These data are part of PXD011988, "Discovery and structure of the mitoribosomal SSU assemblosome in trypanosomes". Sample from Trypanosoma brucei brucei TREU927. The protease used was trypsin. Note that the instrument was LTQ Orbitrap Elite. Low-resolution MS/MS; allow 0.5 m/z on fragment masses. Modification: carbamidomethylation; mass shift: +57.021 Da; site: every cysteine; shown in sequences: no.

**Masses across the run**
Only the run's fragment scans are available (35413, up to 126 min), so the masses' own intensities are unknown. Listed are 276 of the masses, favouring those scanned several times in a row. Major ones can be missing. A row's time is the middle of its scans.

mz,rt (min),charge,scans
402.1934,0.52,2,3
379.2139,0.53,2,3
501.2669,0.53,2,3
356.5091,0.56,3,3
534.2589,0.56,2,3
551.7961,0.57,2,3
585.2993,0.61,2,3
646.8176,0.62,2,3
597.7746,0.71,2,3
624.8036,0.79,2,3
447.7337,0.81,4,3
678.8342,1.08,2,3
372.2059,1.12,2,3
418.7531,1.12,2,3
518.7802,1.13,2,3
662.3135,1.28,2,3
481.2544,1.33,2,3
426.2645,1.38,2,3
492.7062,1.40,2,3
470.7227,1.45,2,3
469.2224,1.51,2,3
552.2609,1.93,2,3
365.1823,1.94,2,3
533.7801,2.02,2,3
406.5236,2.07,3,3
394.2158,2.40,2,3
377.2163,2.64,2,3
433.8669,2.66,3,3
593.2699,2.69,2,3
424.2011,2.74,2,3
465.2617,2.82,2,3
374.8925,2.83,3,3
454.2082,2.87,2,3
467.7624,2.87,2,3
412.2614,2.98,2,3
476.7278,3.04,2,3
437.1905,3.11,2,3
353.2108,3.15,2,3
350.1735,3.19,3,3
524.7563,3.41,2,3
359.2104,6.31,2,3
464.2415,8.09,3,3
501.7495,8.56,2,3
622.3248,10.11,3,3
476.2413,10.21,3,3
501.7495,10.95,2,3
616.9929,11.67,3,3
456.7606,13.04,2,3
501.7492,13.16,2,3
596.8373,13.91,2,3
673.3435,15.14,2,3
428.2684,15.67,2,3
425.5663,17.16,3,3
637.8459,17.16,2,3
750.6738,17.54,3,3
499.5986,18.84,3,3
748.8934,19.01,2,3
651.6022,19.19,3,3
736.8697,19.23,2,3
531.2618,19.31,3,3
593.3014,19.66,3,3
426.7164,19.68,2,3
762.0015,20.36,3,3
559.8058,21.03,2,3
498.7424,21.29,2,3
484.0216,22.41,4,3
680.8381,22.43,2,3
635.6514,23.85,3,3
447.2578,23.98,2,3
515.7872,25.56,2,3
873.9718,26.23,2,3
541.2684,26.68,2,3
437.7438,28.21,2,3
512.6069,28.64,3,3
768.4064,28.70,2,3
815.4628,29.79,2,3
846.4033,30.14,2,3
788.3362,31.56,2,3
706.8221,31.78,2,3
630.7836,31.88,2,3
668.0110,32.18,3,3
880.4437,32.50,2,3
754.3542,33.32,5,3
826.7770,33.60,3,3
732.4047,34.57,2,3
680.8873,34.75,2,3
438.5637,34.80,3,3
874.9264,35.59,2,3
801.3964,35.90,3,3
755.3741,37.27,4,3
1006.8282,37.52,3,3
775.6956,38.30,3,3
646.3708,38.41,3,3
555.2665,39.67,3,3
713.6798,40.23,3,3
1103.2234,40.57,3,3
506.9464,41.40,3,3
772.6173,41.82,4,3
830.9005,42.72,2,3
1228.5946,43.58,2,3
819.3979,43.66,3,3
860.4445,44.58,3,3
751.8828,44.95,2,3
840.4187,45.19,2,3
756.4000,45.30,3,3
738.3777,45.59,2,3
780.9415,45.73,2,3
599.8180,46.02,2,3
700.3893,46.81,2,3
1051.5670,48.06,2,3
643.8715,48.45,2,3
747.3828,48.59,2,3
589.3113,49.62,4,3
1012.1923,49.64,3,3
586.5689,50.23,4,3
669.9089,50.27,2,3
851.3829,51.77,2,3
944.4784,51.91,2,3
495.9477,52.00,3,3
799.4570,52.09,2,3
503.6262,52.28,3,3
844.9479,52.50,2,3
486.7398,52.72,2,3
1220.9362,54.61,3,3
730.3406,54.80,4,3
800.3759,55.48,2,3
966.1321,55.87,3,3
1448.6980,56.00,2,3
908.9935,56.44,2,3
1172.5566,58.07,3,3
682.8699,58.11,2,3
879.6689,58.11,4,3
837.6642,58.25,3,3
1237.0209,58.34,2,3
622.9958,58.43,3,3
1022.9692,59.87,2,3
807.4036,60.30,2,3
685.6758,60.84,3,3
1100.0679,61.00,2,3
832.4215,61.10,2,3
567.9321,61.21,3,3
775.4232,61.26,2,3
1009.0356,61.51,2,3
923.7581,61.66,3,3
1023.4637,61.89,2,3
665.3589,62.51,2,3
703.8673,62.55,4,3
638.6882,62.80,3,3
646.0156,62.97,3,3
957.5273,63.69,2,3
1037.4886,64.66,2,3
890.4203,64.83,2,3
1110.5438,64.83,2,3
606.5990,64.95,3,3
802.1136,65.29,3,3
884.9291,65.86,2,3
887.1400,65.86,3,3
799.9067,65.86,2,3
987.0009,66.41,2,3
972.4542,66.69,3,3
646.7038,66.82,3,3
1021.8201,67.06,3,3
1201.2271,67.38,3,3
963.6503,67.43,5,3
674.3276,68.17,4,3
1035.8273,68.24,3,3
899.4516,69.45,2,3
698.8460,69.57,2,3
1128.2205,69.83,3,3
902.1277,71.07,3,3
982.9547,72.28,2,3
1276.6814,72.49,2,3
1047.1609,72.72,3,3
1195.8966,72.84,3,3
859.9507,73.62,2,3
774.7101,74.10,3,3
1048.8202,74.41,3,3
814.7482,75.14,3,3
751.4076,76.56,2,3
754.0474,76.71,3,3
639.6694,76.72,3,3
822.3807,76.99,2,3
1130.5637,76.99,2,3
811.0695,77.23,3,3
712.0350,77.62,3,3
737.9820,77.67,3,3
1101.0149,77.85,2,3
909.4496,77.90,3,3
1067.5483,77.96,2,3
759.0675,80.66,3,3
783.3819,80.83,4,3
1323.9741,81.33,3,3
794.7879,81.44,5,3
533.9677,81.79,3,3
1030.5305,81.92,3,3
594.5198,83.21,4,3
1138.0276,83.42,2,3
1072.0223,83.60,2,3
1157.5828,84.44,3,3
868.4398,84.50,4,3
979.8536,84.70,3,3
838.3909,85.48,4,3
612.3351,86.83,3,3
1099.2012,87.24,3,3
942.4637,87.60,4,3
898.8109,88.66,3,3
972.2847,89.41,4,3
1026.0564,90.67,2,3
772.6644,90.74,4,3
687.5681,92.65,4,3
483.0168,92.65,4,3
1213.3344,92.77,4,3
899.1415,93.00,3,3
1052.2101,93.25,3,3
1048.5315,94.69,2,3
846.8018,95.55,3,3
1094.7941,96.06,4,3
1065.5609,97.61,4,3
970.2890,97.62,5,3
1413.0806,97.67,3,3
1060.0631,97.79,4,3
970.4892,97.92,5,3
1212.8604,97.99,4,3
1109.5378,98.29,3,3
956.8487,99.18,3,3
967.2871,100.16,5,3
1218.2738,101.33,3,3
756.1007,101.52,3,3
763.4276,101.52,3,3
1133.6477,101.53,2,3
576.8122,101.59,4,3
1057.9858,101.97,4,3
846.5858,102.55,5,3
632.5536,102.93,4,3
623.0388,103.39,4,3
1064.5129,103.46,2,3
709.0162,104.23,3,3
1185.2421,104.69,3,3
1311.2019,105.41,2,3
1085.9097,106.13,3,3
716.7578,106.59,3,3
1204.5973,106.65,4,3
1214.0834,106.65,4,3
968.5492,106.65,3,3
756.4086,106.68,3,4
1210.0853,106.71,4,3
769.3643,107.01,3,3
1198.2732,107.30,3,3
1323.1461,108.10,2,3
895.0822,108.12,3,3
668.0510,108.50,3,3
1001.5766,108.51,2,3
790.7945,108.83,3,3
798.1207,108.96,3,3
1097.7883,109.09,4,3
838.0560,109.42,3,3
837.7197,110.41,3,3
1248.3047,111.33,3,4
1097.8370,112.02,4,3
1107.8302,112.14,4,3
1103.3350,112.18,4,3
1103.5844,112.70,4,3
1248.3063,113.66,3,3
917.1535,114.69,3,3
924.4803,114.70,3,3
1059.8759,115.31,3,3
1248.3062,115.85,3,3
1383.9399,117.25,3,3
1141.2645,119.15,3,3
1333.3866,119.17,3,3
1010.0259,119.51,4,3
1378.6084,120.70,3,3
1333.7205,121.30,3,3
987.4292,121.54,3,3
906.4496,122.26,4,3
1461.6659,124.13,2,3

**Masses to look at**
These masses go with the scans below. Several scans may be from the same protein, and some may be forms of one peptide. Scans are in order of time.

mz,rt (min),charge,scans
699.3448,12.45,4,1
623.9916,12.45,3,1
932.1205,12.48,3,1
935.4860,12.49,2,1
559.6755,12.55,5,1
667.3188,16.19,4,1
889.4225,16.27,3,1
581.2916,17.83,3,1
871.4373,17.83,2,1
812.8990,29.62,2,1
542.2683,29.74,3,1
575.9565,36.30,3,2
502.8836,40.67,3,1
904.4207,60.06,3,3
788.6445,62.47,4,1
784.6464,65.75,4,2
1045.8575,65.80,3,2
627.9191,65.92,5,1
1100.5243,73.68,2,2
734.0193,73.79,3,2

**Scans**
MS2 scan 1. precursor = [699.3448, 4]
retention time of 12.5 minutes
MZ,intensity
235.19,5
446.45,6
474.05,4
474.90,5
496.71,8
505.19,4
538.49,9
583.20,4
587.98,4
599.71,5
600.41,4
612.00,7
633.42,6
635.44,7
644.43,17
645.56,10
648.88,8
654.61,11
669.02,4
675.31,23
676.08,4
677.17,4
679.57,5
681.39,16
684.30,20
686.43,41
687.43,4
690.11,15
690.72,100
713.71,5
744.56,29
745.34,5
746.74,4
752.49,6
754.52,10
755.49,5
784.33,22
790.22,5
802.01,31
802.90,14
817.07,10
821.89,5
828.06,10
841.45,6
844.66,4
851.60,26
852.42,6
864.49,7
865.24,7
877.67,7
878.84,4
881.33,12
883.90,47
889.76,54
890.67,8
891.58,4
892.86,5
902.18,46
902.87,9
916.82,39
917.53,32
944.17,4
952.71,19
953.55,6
Candidate: KGQIIVDHTTVDAETSRECAHEAAR, 99%
Protein: Dehydrogenase-like protein (Tb03.27F10.410, Q57WY0)
Ions assigned: 583.20 is y5, 644.43 is y11²⁺, 654.61 is b12²⁺, 690.11 is b13²⁺, 744.56 is y13²⁺, 754.52 is b7 or b14²⁺, 802.01 is y14²⁺, 828.06 is y22³⁺, 851.60 is y15²⁺, 889.76 is y24³⁺, 902.18 is y16²⁺, 917.53 is b17-H2O²⁺, 952.71 is y17²⁺

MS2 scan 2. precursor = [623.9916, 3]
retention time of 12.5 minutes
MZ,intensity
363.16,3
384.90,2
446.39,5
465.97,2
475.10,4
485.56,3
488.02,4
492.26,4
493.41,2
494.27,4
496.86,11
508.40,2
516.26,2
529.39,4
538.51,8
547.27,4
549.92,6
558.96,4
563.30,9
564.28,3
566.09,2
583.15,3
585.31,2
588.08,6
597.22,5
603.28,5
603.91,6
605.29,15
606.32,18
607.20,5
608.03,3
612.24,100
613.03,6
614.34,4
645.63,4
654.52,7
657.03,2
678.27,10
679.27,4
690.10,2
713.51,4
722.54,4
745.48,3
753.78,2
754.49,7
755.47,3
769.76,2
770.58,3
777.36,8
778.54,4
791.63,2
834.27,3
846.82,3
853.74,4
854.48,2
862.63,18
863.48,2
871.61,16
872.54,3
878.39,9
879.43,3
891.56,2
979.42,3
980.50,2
Candidate: KGQIIVDHTTVDAETSR, 99%
Protein: Dehydrogenase-like protein (Tb03.27F10.410, Q57WY0)
Ions assigned: 363.16 is y3, 492.26 is y4, 496.86 is b9²⁺, 538.51 is b10-H2O²⁺, 547.27 is b10²⁺, 563.30 is y5, 564.28 is y5 isotope, 678.27 is y6, 679.27 is y6 isotope, 777.36 is y7, 778.54 is y7 isotope, 862.63 is y16-H2O²⁺, 871.61 is y16²⁺, 878.39 is y8, 879.43 is y8 isotope, 891.56 is b8, 979.42 is y9, 980.50 is y9 isotope

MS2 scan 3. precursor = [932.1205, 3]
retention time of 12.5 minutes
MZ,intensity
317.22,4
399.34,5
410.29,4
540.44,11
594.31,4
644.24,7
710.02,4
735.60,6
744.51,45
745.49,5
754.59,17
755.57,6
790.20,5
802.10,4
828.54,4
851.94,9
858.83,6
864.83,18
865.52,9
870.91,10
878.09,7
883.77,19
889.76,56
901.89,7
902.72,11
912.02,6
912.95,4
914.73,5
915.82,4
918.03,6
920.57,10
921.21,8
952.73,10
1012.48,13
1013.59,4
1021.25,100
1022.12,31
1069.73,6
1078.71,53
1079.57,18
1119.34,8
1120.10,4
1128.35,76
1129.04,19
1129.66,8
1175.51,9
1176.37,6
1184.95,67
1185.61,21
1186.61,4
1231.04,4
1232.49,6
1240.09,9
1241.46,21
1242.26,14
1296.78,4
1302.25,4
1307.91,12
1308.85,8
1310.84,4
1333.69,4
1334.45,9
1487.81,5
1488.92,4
Same neutral mass as scan 1, in a different charge state and at about the same time. Recurring here: scan 1's y13²⁺, y14²⁺, y16²⁺, y17²⁺ and y24³⁺.
Candidate: KGQIIVDHTTVDAETSRECAHEAAR, 99%
Protein: Dehydrogenase-like protein (Tb03.27F10.410, Q57WY0)
Ions assigned: 317.22 is y3, 410.29 is b4-NH3, 540.44 is b5, 735.60 is y13-H2O²⁺, 744.51 is y13²⁺, 754.59 is b7 or b14²⁺, 802.10 is y14²⁺, 870.91 is y23³⁺, 889.76 is y24³⁺, 901.89 is y16²⁺, 952.73 is y17²⁺, 1021.25 is y18²⁺, 1069.73 is y19-H2O²⁺, 1078.71 is y19²⁺, 1128.35 is y20²⁺, 1184.95 is y21²⁺, 1241.46 is y22²⁺, 1307.91 is b12, 1308.85 is b12 isotope, 1310.84 is b24²⁺, 1333.69 is y24²⁺, 1487.81 is y13, 1488.92 is y13 isotope

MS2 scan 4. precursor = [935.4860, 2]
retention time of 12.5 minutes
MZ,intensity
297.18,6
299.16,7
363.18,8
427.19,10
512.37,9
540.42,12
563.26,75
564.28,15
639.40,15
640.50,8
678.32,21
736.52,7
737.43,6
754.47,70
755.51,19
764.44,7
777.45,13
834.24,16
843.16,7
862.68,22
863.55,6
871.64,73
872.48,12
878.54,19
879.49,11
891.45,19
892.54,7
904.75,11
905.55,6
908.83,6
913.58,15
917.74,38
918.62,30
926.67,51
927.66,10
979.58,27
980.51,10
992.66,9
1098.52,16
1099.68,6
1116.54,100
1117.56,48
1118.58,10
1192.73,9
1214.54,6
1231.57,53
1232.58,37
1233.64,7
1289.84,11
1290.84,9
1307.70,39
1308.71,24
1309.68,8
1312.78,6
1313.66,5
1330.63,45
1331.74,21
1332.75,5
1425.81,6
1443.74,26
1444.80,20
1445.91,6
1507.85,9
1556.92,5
Same neutral mass as scan 2, in a different charge state and at about the same time. The peaks in common include scan 2's b8, y3, y5, y6, y7, y8, y9 and y16²⁺.
Candidate: KGQIIVDHTTVDAETSR, 99%
Protein: Dehydrogenase-like protein (Tb03.27F10.410, Q57WY0)
Ions assigned: 297.18 is b3-NH3, 363.18 is y3, 427.19 is b4, 512.37 is a5, 540.42 is b5, 563.26 is y5, 564.28 is y5 isotope, 639.40 is b6, 640.50 is b6 isotope, 678.32 is y6, 736.52 is b7-H2O, 754.47 is b7, 755.51 is b7 isotope, 777.45 is y7, 843.16 is y15²⁺, 862.68 is y16-H2O²⁺, 871.64 is y16²⁺, 878.54 is y8, 879.49 is y8 isotope, 891.45 is b8, 892.54 is b8 isotope, 926.67 is prec-H2O²⁺, 979.58 is y9, 980.51 is y9 isotope, 992.66 is b9, 1098.52 is y10-H2O, 1099.68 is y10-H2O isotope, 1116.54 is y10, 1117.56 is y10 isotope, 1192.73 is b11, 1214.54 is y11-NH3, 1231.57 is y11, 1232.58 is y11 isotope, 1307.70 is b12, 1308.71 is b12 isotope, 1312.78 is y12-H2O, 1330.63 is y12, 1331.74 is y12 isotope, 1425.81 is y13-H2O, 1443.74 is y13, 1444.80 is y13 isotope, 1507.85 is b14, 1556.92 is y14

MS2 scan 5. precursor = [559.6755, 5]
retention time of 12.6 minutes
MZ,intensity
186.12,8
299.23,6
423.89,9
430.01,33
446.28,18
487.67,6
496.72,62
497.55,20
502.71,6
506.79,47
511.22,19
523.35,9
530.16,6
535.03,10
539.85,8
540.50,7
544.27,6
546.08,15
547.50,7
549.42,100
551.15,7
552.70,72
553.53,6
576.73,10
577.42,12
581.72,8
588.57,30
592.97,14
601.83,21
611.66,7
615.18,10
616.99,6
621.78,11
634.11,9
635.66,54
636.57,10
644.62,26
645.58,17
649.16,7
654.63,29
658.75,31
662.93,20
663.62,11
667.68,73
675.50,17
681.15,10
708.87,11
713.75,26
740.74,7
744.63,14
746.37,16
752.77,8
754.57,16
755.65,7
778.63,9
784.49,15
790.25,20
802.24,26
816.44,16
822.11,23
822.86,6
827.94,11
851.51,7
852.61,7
Same neutral mass as scan 3, at another charge and at about the same time. Shared peaks include that scan's b5, y13²⁺ and y14²⁺.
Candidate: KGQIIVDHTTVDAETSRECAHEAAR, 99%
Protein: Dehydrogenase-like protein (Tb03.27F10.410, Q57WY0)
Ions assigned: 186.12 is b2, 299.23 is y3-H2O, 446.28 is y4, 496.72 is y13³⁺ or b9²⁺, 523.35 is b5-NH3, 540.50 is b5, 547.50 is b10²⁺, 635.66 is y17³⁺, 644.62 is y11²⁺, 654.63 is b12²⁺ or y6, 681.15 is b13-H2O²⁺ or y18³⁺, 708.87 is y12²⁺, 744.63 is y13²⁺, 754.57 is b7 or b14²⁺, 802.24 is y14²⁺, 851.51 is y15²⁺

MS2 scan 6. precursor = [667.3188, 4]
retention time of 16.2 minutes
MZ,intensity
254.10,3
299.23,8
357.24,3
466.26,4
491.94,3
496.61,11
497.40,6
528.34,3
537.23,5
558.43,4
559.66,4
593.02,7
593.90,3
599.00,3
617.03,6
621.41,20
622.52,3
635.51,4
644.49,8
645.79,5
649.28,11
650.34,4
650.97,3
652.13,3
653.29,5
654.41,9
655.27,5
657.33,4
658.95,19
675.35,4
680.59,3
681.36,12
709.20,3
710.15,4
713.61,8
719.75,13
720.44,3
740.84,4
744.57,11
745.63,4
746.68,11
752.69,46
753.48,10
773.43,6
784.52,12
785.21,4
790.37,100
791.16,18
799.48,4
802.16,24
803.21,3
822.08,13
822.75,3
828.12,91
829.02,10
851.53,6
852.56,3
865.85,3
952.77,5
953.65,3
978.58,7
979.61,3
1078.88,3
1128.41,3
Compared with scan 3, the neutral mass is about 128.09 Da lighter. Shared peaks include that scan's y13²⁺ and y14²⁺. Moved by the same mass, divided by the ion's charge: scan 3's y23³⁺ to 828.12 (y22³⁺ here).
Candidate: GQIIVDHTTVDAETSRECAHEAAR, 99%
Protein: Dehydrogenase-like protein (Tb03.27F10.410, Q57WY0)
Ions assigned: 496.61 is y13³⁺, 644.49 is y11²⁺, 654.41 is y6, 655.27 is y6 isotope, 681.36 is b13-H2O²⁺ or y18³⁺, 719.75 is y19³⁺, 740.84 is b14²⁺, 744.57 is y13²⁺, 752.69 is y20³⁺, 784.52 is b15²⁺, 790.37 is y21³⁺, 802.16 is y14²⁺, 828.12 is y22³⁺, 851.53 is y15²⁺

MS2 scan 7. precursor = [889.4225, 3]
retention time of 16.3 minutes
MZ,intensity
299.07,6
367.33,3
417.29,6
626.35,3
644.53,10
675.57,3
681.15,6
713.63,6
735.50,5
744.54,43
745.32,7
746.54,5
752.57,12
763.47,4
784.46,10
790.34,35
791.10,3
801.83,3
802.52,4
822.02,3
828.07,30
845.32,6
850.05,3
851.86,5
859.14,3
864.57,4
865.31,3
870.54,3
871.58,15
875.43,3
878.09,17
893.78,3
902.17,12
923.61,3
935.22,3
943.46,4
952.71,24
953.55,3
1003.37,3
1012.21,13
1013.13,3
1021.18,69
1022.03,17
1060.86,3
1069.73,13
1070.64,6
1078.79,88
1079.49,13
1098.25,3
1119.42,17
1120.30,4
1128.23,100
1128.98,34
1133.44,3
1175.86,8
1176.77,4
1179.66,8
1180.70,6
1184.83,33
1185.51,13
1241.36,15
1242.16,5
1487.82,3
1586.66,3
The same neutral mass as scan 6, at another charge and at about the same time. Recurring here: scan 6's y11²⁺, y13²⁺, y14²⁺, y20³⁺, y21³⁺ and y22³⁺.
Candidate: GQIIVDHTTVDAETSRECAHEAAR, 99%
Protein: Dehydrogenase-like protein (Tb03.27F10.410, Q57WY0)
Ions assigned: 626.35 is b6, 644.53 is y11²⁺, 744.54 is y13²⁺, 752.57 is y20³⁺, 763.47 is b7, 790.34 is y21³⁺, 801.83 is y14²⁺, 828.07 is y22³⁺, 864.57 is b8, 902.17 is y16²⁺, 952.71 is y17²⁺, 1012.21 is y18-H2O²⁺, 1021.18 is y18²⁺, 1069.73 is y19-H2O²⁺, 1078.79 is y19²⁺, 1119.42 is y20-H2O²⁺ or y20-NH3²⁺, 1128.23 is y20²⁺, 1175.86 is b21²⁺ or y21-H2O²⁺, 1179.66 is b11, 1180.70 is b11 isotope, 1184.83 is y21²⁺, 1241.36 is y22²⁺, 1487.82 is y13

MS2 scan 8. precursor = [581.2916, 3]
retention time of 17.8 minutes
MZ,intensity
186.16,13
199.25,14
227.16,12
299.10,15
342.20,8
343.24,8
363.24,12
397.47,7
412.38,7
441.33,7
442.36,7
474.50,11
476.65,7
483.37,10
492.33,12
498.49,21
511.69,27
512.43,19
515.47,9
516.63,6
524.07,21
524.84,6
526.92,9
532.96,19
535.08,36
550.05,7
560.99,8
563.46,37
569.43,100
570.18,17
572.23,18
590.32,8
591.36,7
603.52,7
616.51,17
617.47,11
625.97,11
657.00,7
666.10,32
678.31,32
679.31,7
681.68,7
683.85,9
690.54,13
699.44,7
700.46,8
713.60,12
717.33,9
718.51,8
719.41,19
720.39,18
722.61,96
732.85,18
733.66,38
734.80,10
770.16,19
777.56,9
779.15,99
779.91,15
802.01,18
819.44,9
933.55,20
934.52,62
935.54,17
Against scan 2, this peptide measures about 128.10 Da lighter. Shared peaks include that scan's y3, y4, y5, y6 and y7.
Candidate: GQIIVDHTTVDAETSR, 90%
Protein: Dehydrogenase-like protein (Tb03.27F10.410, Q57WY0)
Ions assigned: 186.16 is b2, 299.10 is b3, 363.24 is y3, 412.38 is b4, 483.37 is b9²⁺ or a5, 492.33 is y4, 524.07 is b10-H2O²⁺, 532.96 is b10²⁺, 550.05 is y10-H2O²⁺, 563.46 is y5, 590.32 is b11²⁺, 616.51 is y11²⁺, 625.97 is b12²⁺, 657.00 is y12-H2O²⁺, 666.10 is y12²⁺, 678.31 is y6, 679.31 is y6 isotope, 690.54 is b13²⁺, 722.61 is y13²⁺, 777.56 is y7, 779.15 is y14²⁺

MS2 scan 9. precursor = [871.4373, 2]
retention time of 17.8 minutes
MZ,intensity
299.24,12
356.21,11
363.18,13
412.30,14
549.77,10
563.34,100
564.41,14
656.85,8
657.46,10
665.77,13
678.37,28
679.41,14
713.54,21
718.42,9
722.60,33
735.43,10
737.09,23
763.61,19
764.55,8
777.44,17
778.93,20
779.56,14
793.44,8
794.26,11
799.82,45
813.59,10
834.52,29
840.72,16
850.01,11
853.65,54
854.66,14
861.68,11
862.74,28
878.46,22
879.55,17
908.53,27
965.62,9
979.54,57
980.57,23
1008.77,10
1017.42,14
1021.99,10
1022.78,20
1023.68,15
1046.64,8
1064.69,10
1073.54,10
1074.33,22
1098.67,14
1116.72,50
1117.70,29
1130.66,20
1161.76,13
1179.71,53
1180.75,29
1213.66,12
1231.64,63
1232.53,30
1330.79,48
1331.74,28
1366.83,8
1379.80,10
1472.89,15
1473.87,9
The same neutral mass as scan 8, at another charge and at about the same time. Recurring here: scan 8's b3, b4, y3, y5, y6, y7, y13²⁺ and y14²⁺.
Candidate: GQIIVDHTTVDAETSR, 99%
Protein: Dehydrogenase-like protein (Tb03.27F10.410, Q57WY0)
Ions assigned: 299.24 is b3, 363.18 is y3, 412.30 is b4, 563.34 is y5, 564.41 is y5 isotope, 678.37 is y6, 679.41 is y6 isotope, 722.60 is y13²⁺, 735.43 is a7, 763.61 is b7, 764.55 is b7 isotope, 777.44 is y7, 778.93 is y14²⁺, 862.74 is prec-H2O²⁺, 878.46 is y8, 965.62 is b9, 979.54 is y9, 980.57 is y9 isotope, 1046.64 is b10-H2O, 1064.69 is b10, 1116.72 is y10, 1117.70 is y10 isotope, 1161.76 is b11-H2O, 1179.71 is b11, 1180.75 is b11 isotope, 1213.66 is y11-H2O, 1231.64 is y11, 1232.53 is y11 isotope, 1330.79 is y12, 1331.74 is y12 isotope, 1379.80 is b13

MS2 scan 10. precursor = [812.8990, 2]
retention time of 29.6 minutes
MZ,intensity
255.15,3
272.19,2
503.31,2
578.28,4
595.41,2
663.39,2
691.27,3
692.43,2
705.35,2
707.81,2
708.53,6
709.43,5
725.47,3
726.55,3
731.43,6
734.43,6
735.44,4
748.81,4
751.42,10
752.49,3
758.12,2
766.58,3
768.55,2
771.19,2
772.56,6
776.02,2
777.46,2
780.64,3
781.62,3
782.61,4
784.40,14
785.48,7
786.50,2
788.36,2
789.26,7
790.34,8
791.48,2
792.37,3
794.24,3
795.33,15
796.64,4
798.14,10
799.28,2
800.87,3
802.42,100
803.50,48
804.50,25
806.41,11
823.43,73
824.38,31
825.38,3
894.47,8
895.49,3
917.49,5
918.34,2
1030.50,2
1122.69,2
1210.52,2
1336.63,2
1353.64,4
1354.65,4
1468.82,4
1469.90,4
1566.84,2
Candidate: RGAYFLDAPMSGSPR, 99%
Protein: Dehydrogenase-like protein (Tb03.27F10.410, Q57WY0)
Ions assigned: 255.15 is y2-NH3, 272.19 is y2, 503.31 is y5, 578.28 is b5-NH3, 595.41 is b5, 708.53 is b6, 731.43 is y7, 784.40 is y8-H2O, 802.42 is y8, 803.50 is y8 isotope, 806.41 is b7-NH3, 823.43 is b7, 824.38 is b7 isotope, 894.47 is b8, 895.49 is b8 isotope, 917.49 is y9, 918.34 is y9 isotope, 1030.50 is y10, 1122.69 is b10, 1336.63 is b13-NH3, 1353.64 is b13, 1468.82 is y14, 1469.90 is y14 isotope

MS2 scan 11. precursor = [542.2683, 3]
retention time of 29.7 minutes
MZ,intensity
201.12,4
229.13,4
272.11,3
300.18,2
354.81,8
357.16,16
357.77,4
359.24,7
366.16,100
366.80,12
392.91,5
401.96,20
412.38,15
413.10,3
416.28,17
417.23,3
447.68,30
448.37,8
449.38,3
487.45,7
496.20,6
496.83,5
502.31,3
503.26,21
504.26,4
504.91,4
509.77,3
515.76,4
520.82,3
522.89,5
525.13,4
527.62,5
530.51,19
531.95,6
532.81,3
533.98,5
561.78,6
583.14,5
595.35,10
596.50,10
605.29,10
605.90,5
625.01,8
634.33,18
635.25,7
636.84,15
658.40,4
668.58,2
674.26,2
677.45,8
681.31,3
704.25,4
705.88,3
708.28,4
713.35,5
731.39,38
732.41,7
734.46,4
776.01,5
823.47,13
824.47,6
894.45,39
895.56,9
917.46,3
The same neutral mass as scan 10, at another charge and at about the same time. Shared peaks include scan 10's b5, b7, b8, y2, y5, y7 and y9.
Candidate: RGAYFLDAPMSGSPR, 99%
Protein: Dehydrogenase-like protein (Tb03.27F10.410, Q57WY0)
Ions assigned: 272.11 is y2, 357.16 is y7-H2O²⁺, 359.24 is y3, 366.16 is y7²⁺, 401.96 is y8²⁺, 412.38 is b7²⁺, 416.28 is y4, 417.23 is y4 isotope, 447.68 is b8²⁺, 503.26 is y5, 504.26 is y5 isotope, 515.76 is y10²⁺, 561.78 is b10²⁺, 595.35 is b5, 605.29 is b11²⁺, 634.33 is y6, 635.25 is y6 isotope, 677.45 is b13²⁺, 731.39 is y7, 732.41 is y7 isotope, 823.47 is b7, 824.47 is b7 isotope, 894.45 is b8, 895.56 is b8 isotope, 917.46 is y9

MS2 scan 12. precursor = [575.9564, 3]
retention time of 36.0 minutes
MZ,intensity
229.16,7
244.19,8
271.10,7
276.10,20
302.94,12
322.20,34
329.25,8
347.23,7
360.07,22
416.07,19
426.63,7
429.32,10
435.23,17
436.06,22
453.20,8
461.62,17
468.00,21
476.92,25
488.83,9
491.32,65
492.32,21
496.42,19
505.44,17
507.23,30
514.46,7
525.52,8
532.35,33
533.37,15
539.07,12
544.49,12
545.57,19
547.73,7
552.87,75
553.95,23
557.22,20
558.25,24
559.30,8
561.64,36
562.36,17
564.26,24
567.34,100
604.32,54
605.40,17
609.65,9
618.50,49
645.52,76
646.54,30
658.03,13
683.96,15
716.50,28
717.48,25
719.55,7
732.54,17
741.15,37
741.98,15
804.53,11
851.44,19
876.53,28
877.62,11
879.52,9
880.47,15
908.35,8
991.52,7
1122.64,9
Candidate: HALLEDNESLIMNAR, 99%
Protein: Dehydrogenase-like protein (Tb03.27F10.410, Q57WY0)
Ions assigned: 229.16 is y2-NH3, 302.94 is y5²⁺, 322.20 is b3, 360.07 is y3, 435.23 is b4, 461.62 is b8²⁺, 491.32 is y4, 492.32 is y4 isotope, 496.42 is b9-H2O²⁺, 505.44 is b9²⁺, 552.87 is b10-H2O²⁺, 561.64 is b10²⁺, 564.26 is b5, 604.32 is y5, 605.40 is y5 isotope, 618.50 is b11²⁺, 683.96 is b12²⁺, 741.15 is b13²⁺, 804.53 is y7, 991.52 is b9-H2O, 1122.64 is b10

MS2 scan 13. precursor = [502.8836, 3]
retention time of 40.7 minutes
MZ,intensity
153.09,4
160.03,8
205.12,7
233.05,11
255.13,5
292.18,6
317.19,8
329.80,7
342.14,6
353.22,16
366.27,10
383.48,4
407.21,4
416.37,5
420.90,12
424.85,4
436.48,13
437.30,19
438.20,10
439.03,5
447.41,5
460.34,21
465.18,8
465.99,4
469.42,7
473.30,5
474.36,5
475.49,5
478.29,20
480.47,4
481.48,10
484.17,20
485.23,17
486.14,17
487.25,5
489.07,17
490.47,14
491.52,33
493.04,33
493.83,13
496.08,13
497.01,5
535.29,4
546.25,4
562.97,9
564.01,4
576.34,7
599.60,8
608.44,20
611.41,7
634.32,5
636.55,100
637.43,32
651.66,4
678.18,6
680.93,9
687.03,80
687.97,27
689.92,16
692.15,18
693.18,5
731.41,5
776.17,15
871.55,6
Compared with scan 11, the neutral mass is about 118.15 Da lighter. Recurring here: scan 11's y4, y6, y7 and y7²⁺. Shifted by that mass, divided by the ion's charge: that scan's b8 to 776.17 (b7 here), b11²⁺ to 546.25 (b10²⁺ here).
Candidate: GAYFLDAPMSGSPR, carrying a calcium ion in place of two protons (+37.947 Da) at an undetermined site, 90%
Protein: Dehydrogenase-like protein (Tb03.27F10.410, Q57WY0)
Ions assigned: 255.13 is y2-NH3, 292.18 is b3, 342.14 is y3-NH3, 366.27 is y7²⁺, 416.37 is y4, 437.30 is b8²⁺, 478.29 is y9²⁺, 486.14 is y5-NH3, 487.25 is y5-NH3 isotope, 546.25 is b10²⁺, 608.44 is y11²⁺, 634.32 is y6, 680.93 is y12-H2O²⁺, 689.92 is y12²⁺, 731.41 is y7, 776.17 is b7

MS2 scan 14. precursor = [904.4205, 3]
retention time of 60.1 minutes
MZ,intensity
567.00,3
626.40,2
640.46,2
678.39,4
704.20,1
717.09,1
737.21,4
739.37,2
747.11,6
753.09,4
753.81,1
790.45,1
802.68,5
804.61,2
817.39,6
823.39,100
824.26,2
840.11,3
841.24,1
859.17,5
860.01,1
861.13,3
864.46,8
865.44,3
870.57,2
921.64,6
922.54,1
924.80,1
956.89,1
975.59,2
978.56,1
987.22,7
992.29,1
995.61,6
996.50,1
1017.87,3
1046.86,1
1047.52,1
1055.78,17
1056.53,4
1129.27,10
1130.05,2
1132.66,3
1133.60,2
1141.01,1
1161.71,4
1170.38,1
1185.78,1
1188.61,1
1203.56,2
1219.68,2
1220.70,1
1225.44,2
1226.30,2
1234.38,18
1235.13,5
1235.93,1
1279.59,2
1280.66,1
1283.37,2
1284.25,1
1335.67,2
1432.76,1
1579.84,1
Candidate: MLPIFHMYADNVFHMGESGSGTAAK, 99%
Protein: Dehydrogenase-like protein (Tb03.27F10.410, Q57WY0)
Ions assigned: 567.00 is y12²⁺, 678.39 is y8, 747.11 is y15²⁺, 823.39 is y23³⁺, 840.11 is y17²⁺, 859.17 is b14²⁺, 861.13 is y24³⁺, 864.46 is y10, 865.44 is y10 isotope, 921.64 is y18²⁺, 987.22 is y19²⁺, 995.61 is y11, 996.50 is y11 isotope, 1017.87 is b17²⁺, 1055.78 is y20²⁺, 1129.27 is y21²⁺, 1132.66 is y12, 1133.60 is y12 isotope, 1161.71 is b21²⁺, 1234.38 is y23²⁺, 1279.59 is y13, 1280.66 is y13 isotope, 1283.37 is b24²⁺

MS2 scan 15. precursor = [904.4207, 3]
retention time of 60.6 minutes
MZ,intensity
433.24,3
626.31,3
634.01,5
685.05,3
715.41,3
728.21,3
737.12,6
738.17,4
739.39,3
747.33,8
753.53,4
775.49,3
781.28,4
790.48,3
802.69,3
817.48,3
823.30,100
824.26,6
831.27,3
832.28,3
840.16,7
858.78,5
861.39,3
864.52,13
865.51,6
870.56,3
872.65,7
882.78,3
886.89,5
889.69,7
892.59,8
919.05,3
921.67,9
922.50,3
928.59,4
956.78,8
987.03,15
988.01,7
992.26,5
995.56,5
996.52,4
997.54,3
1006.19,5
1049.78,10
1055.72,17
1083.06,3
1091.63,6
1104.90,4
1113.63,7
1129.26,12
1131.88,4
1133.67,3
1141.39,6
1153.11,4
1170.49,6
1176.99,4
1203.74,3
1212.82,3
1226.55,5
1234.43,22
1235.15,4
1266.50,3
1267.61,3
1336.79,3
The same precursor as scan 14. Recurring here: that scan's y10, y11, y18²⁺, y19²⁺, y20²⁺, y21²⁺, y23²⁺ and y23³⁺.
Candidate: MLPIFHMYADNVFHMGESGSGTAAK, 90%
Protein: Dehydrogenase-like protein (Tb03.27F10.410, Q57WY0)
Ions assigned: 747.33 is y15²⁺ or y21-H2O³⁺, 823.30 is y23³⁺, 864.52 is y10, 865.51 is y10 isotope, 870.56 is b7, 921.67 is y18²⁺, 987.03 is y19²⁺, 995.56 is y11, 996.52 is y11 isotope, 1055.72 is y20²⁺, 1129.26 is y21²⁺, 1234.43 is y23²⁺

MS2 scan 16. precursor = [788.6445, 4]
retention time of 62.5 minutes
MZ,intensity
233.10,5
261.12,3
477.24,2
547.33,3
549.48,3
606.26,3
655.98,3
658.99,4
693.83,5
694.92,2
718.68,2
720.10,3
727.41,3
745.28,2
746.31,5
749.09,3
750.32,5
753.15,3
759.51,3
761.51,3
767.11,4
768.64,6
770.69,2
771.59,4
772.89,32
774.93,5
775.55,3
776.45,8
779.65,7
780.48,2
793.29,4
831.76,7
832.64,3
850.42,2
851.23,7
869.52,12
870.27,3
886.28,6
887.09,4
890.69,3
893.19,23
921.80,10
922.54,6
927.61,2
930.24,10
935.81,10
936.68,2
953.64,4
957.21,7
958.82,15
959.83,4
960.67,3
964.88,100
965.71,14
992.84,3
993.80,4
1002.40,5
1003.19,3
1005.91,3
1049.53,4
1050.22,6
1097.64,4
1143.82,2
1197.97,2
Candidate: M[Oxidation]ISQALVASHNAAAAEALSMAHALGIEDQSK, 99%
Protein: Dehydrogenase-like protein (Tb03.27F10.410, Q57WY0)
Ions assigned: 233.10 is a2, 261.12 is b2, 477.24 is y4, 547.33 is b5, 606.26 is y5, 776.45 is y7, 850.42 is y16²⁺, 869.52 is y26³⁺, 893.19 is y27³⁺, 921.80 is y18²⁺, 935.81 is y28³⁺, 957.21 is y19²⁺, 958.82 is y29-H2O³⁺ or y29-NH3³⁺, 964.88 is y29³⁺, 1049.53 is y21²⁺, 1097.64 is y10

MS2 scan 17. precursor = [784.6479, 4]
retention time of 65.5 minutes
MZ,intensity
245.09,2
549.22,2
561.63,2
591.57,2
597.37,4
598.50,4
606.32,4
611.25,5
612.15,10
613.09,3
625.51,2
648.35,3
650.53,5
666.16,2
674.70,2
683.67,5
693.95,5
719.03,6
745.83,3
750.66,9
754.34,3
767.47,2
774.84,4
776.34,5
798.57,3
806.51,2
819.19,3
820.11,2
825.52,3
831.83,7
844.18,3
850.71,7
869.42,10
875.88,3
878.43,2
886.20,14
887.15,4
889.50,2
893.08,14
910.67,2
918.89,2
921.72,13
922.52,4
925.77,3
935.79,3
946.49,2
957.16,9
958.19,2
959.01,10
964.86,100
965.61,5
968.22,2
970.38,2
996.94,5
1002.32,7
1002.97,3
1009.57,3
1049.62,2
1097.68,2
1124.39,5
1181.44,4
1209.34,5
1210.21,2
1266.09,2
Relative to scan 16, the neutral mass is about 15.99 Da lighter. The peaks in common include scan 16's y7, y16²⁺, y18²⁺, y19²⁺, y21²⁺, y26³⁺, y27³⁺ and y29³⁺. Shifted by that mass: scan 16's b2 to 245.09.
Candidate: MISQALVASHNAAAAEALSMAHALGIEDQSK, 99%
Protein: Dehydrogenase-like protein (Tb03.27F10.410, Q57WY0)
Ions assigned: 245.09 is b2, 606.32 is y5, 612.15 is b12²⁺, 719.03 is b15²⁺, 750.66 is y14²⁺, 776.34 is y7, 819.19 is b17²⁺, 850.71 is y16²⁺, 869.42 is y26³⁺, 886.20 is y17²⁺, 889.50 is y8, 893.08 is y27³⁺, 918.89 is b19²⁺, 921.72 is y18²⁺, 957.16 is y19²⁺, 964.86 is y29³⁺, 1049.62 is y21²⁺, 1209.34 is b25²⁺

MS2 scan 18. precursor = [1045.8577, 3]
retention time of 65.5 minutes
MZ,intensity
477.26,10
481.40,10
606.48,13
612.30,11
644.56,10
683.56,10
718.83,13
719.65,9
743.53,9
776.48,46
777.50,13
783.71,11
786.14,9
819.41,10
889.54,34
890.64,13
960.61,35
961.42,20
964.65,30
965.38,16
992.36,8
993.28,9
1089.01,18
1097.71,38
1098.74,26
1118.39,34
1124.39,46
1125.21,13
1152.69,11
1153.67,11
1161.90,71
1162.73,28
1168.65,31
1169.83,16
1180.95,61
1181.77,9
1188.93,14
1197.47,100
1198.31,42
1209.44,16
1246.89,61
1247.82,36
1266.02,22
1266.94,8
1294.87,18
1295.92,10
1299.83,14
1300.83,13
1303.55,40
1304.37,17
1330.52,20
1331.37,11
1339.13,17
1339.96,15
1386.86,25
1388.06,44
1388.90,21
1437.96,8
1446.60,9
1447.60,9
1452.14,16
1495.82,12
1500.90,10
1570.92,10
The same neutral mass as scan 17, in a different charge state and at about the same time. The peaks in common include that scan's b15²⁺, b25²⁺, y5, y7, y8 and y29³⁺.
Candidate: MISQALVASHNAAAAEALSMAHALGIEDQSK, 99%
Protein: Dehydrogenase-like protein (Tb03.27F10.410, Q57WY0)
Ions assigned: 477.26 is y4, 606.48 is y5, 644.56 is b6, 683.56 is b14²⁺, 718.83 is b15²⁺, 743.53 is b7, 776.48 is y7, 777.50 is y7 isotope, 783.71 is b16²⁺, 786.14 is y15²⁺, 889.54 is y8, 890.64 is y8 isotope, 960.61 is y9, 961.42 is y9 isotope, 964.65 is y29³⁺, 1097.71 is y10, 1098.74 is y10 isotope, 1118.39 is y22²⁺, 1124.39 is b23²⁺, 1152.69 is b11, 1161.90 is y23²⁺, 1168.65 is y11, 1169.83 is y11 isotope, 1180.95 is b24²⁺, 1197.47 is y24²⁺, 1209.44 is b25²⁺, 1246.89 is y25²⁺, 1266.02 is b26²⁺, 1299.83 is y12, 1300.83 is y12 isotope, 1303.55 is y26²⁺, 1330.52 is b27²⁺, 1386.86 is y13, 1388.06 is b28²⁺, 1446.60 is y29²⁺, 1452.14 is b29²⁺, 1570.92 is y15

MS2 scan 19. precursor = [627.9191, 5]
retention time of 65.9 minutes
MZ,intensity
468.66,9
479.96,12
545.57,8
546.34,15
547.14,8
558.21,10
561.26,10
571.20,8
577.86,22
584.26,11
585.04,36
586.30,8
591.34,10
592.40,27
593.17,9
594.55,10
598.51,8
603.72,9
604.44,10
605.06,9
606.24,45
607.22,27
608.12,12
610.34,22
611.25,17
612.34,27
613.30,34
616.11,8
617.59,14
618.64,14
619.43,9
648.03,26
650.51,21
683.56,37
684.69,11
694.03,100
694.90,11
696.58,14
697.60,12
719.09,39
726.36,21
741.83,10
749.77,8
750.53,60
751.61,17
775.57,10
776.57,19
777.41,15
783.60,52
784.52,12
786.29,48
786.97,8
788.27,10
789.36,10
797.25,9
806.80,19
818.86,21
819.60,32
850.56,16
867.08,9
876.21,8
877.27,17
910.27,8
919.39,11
The same neutral mass as scan 17, at another charge and at about the same time. The peaks in common include that scan's b17²⁺, y5, y14²⁺ and y16²⁺.
Candidate: MISQALVASHNAAAAEALSMAHALGIEDQSK, 90%
Protein: Dehydrogenase-like protein (Tb03.27F10.410, Q57WY0)
Ions assigned: 585.04 is y11²⁺ or y17-H2O³⁺, 606.24 is y5, 683.56 is b14²⁺, 719.09 is b15²⁺ or y6, 750.53 is y14²⁺, 783.60 is b16²⁺, 786.29 is y15²⁺, 818.86 is b17²⁺, 850.56 is y16²⁺

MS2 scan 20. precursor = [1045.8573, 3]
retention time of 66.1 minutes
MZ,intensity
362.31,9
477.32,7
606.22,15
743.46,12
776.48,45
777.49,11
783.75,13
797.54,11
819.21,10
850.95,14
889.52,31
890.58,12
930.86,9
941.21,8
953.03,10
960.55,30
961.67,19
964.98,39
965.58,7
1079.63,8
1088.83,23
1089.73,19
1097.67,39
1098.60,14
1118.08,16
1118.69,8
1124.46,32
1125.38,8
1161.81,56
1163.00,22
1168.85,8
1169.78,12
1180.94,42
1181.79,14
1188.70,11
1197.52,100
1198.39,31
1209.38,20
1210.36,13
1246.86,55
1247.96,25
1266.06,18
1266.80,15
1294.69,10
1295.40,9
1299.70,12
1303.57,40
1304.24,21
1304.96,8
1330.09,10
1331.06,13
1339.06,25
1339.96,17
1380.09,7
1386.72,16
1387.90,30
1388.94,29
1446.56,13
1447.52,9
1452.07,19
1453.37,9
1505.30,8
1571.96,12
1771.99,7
Same precursor as scan 18. The peaks in common include scan 18's y13, y22²⁺, y23²⁺, y24²⁺, y25²⁺, y26²⁺, y29²⁺ and y29³⁺.
Candidate: MISQALVASHNAAAAEALSMAHALGIEDQSK, 99%
Protein: Dehydrogenase-like protein (Tb03.27F10.410, Q57WY0)
Ions assigned: 362.31 is y3, 477.32 is y4, 606.22 is y5, 743.46 is b7, 776.48 is y7, 777.49 is y7 isotope, 783.75 is b16²⁺, 797.54 is b8-NH3, 819.21 is b17²⁺, 889.52 is y8, 890.58 is y8 isotope, 960.55 is y9, 961.67 is y9 isotope, 964.98 is y29³⁺, 1088.83 is b22²⁺, 1097.67 is y10, 1098.60 is y10 isotope, 1118.08 is y22²⁺, 1124.46 is b23²⁺, 1161.81 is y23²⁺, 1168.85 is y11, 1180.94 is b24²⁺, 1197.52 is y24²⁺, 1209.38 is b25²⁺, 1246.86 is y25²⁺, 1266.06 is b26²⁺, 1266.80 is a13, 1294.69 is b13, 1299.70 is y12, 1303.57 is y26²⁺, 1339.06 is y27²⁺, 1386.72 is y13, 1387.90 is b28²⁺, 1446.56 is y29²⁺, 1452.07 is b29²⁺

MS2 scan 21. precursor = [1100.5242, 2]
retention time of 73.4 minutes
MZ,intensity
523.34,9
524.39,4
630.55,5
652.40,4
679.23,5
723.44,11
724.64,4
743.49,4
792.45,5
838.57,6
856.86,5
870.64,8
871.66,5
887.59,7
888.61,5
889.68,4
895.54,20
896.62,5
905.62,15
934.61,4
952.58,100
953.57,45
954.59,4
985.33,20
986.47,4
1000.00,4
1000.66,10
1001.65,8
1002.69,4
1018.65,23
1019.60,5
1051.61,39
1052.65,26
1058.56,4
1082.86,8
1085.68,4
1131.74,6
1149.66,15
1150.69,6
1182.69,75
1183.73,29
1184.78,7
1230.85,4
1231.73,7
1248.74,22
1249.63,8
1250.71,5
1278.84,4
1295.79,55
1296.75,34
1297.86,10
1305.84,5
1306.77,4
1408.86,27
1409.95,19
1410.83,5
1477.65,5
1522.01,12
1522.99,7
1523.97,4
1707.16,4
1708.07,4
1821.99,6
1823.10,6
Candidate: ACFN[Deamidated]GQLLLMVGGDAETFQK, 90% / ACFNGQ[Deamidated]LLLMVGGDAETFQK, 5%
The doubt is over which residue is modified.
Protein: Dehydrogenase-like protein (Tb03.27F10.410, Q57WY0)
Ions assigned for the first candidate: 523.34 is y4 or a5, 652.40 is y5, 723.44 is y6, 792.45 is b7, 838.57 is y7, 887.59 is b8-H2O, 895.54 is y8, 896.62 is y8 isotope, 905.62 is b8, 934.61 is y9-H2O, 952.58 is y9, 953.57 is y9 isotope, 985.33 is y18²⁺, 1000.66 is b9-H2O, 1018.65 is b9, 1019.60 is b9 isotope, 1051.61 is y10, 1052.65 is y10 isotope, 1131.74 is b10-H2O, 1149.66 is b10, 1150.69 is b10 isotope, 1182.69 is y11, 1183.73 is y11 isotope, 1230.85 is b11-H2O, 1231.73 is b11-NH3, 1248.74 is b11, 1249.63 is b11 isotope, 1278.84 is y12-NH3, 1295.79 is y12, 1296.75 is y12 isotope, 1305.84 is b12, 1306.77 is b12 isotope, 1408.86 is y13, 1409.95 is y13 isotope, 1522.01 is y14, 1522.99 is y14 isotope, 1821.99 is y17, 1823.10 is y17 isotope

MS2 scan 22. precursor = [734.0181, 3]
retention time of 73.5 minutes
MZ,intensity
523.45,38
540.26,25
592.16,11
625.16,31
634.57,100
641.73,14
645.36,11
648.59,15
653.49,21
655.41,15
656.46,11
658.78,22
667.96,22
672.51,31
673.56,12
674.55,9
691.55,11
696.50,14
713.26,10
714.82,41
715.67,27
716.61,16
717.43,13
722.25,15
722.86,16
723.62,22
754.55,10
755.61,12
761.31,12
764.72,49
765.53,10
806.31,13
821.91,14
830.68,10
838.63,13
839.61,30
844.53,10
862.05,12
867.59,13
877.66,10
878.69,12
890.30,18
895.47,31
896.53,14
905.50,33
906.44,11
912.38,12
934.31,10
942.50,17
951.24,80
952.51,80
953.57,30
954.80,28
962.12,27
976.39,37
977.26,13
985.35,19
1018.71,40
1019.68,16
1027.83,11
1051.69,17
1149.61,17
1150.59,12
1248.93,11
Same neutral mass as scan 21, at another charge and at about the same time. Shared peaks include scan 21's b8, b10, y8, y9 and y18²⁺.
Candidate: ACFN[Deamidated]GQLLLMVGGDAETFQK, 85% / ACFNGQ[Deamidated]LLLMVGGDAETFQK, 5%
The doubt is over which residue is modified.
Protein: Dehydrogenase-like protein (Tb03.27F10.410, Q57WY0)
Ions assigned for the first candidate: 523.45 is y4, 625.16 is b11²⁺, 648.59 is y12²⁺, 653.49 is b12²⁺, 839.61 is b16²⁺, 895.47 is y8, 896.53 is y8 isotope, 905.50 is b8, 906.44 is b8 isotope, 952.51 is y9, 953.57 is y9 isotope, 985.35 is y18²⁺, 1018.71 is b19-H2O²⁺ or b9, 1027.83 is b19²⁺, 1149.61 is b10, 1150.59 is b10 isotope

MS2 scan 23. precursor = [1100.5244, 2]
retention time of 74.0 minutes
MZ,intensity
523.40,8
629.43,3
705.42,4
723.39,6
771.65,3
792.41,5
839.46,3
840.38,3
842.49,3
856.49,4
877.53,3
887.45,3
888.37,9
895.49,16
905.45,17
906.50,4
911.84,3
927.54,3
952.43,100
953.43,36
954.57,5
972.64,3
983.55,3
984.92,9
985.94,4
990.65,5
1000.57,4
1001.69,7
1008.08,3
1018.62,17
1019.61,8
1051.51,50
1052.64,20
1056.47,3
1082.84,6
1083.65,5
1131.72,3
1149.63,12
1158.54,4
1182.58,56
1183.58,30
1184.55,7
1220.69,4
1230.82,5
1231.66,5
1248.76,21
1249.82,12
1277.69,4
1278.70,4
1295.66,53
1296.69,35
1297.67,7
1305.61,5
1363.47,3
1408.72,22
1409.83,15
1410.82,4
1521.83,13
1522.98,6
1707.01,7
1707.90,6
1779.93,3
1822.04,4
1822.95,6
The same precursor as scan 21. Shared peaks include scan 21's y9, y10, y11, y12, y13, y14, y17 and y18²⁺.
Candidate: ACFN[Deamidated]GQLLLMVGGDAETFQK, 85% / ACFNGQ[Deamidated]LLLMVGGDAETFQK, 10%
The doubt is over which residue is modified.
Protein: Dehydrogenase-like protein (Tb03.27F10.410, Q57WY0)
Ions assigned for the first candidate: 523.40 is y4, 705.42 is y6-H2O, 723.39 is y6, 792.41 is b7, 887.45 is b8-H2O, 888.37 is b8-NH3, 895.49 is y8, 905.45 is b8, 906.50 is b8 isotope, 952.43 is y9, 953.43 is y9 isotope, 984.92 is y18²⁺, 990.65 is a9, 1000.57 is b9-H2O, 1018.62 is b9, 1019.61 is b9 isotope, 1051.51 is y10, 1052.64 is y10 isotope, 1149.63 is b10, 1182.58 is y11, 1183.58 is y11 isotope, 1220.69 is a11, 1248.76 is b11, 1249.82 is b11 isotope, 1278.70 is y12-NH3, 1295.66 is y12, 1296.69 is y12 isotope, 1305.61 is b12, 1408.72 is y13, 1409.83 is y13 isotope, 1521.83 is y14, 1522.98 is y14 isotope, 1707.01 is y16, 1707.90 is y16 isotope, 1822.04 is y17, 1822.95 is y17 isotope

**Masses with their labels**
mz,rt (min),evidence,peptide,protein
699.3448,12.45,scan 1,KGQIIVDHTTVDAETSRECAHEAAR,Tb03.27F10.410
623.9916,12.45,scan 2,KGQIIVDHTTVDAETSR,Tb03.27F10.410
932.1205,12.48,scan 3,KGQIIVDHTTVDAETSRECAHEAAR,Tb03.27F10.410
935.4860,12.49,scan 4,KGQIIVDHTTVDAETSR,Tb03.27F10.410
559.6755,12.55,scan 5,KGQIIVDHTTVDAETSRECAHEAAR,Tb03.27F10.410
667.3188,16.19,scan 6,GQIIVDHTTVDAETSRECAHEAAR,Tb03.27F10.410
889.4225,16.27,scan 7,GQIIVDHTTVDAETSRECAHEAAR,Tb03.27F10.410
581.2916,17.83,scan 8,GQIIVDHTTVDAETSR,Tb03.27F10.410
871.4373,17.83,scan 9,GQIIVDHTTVDAETSR,Tb03.27F10.410
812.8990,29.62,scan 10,RGAYFLDAPMSGSPR,Tb03.27F10.410
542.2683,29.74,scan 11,RGAYFLDAPMSGSPR,Tb03.27F10.410
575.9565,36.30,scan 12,HALLEDNESLIMNAR,Tb03.27F10.410
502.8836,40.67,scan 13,"GAYFLDAPMSGSPR and a calcium ion in place of two protons (+37.947 Da), position not fixed by the fragments",Tb03.27F10.410
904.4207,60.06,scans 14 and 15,MLPIFHMYADNVFHMGESGSGTAAK,Tb03.27F10.410
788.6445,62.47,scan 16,M[Oxidation]ISQALVASHNAAAAEALSMAHALGIEDQSK,Tb03.27F10.410
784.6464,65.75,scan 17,MISQALVASHNAAAAEALSMAHALGIEDQSK,Tb03.27F10.410
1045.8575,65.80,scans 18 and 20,MISQALVASHNAAAAEALSMAHALGIEDQSK,Tb03.27F10.410
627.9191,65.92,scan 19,MISQALVASHNAAAAEALSMAHALGIEDQSK,Tb03.27F10.410
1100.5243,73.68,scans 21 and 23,ACFN[Deamidated]GQLLLMVGGDAETFQK (site uncertain),Tb03.27F10.410
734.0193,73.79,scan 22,ACFN[Deamidated]GQLLLMVGGDAETFQK (site uncertain),Tb03.27F10.410

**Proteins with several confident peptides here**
- Scans 1, 2, 3, 4, 5, 6, 7, 8, 9, 10, 11, 12, 13, 14, 15, 16, 17, 18, 19, 20, 21, 22 and 23: 10 peptides of Dehydrogenase-like protein (Tb03.27F10.410, Q57WY0). These scans cover residues 90-220 of its 370 residues.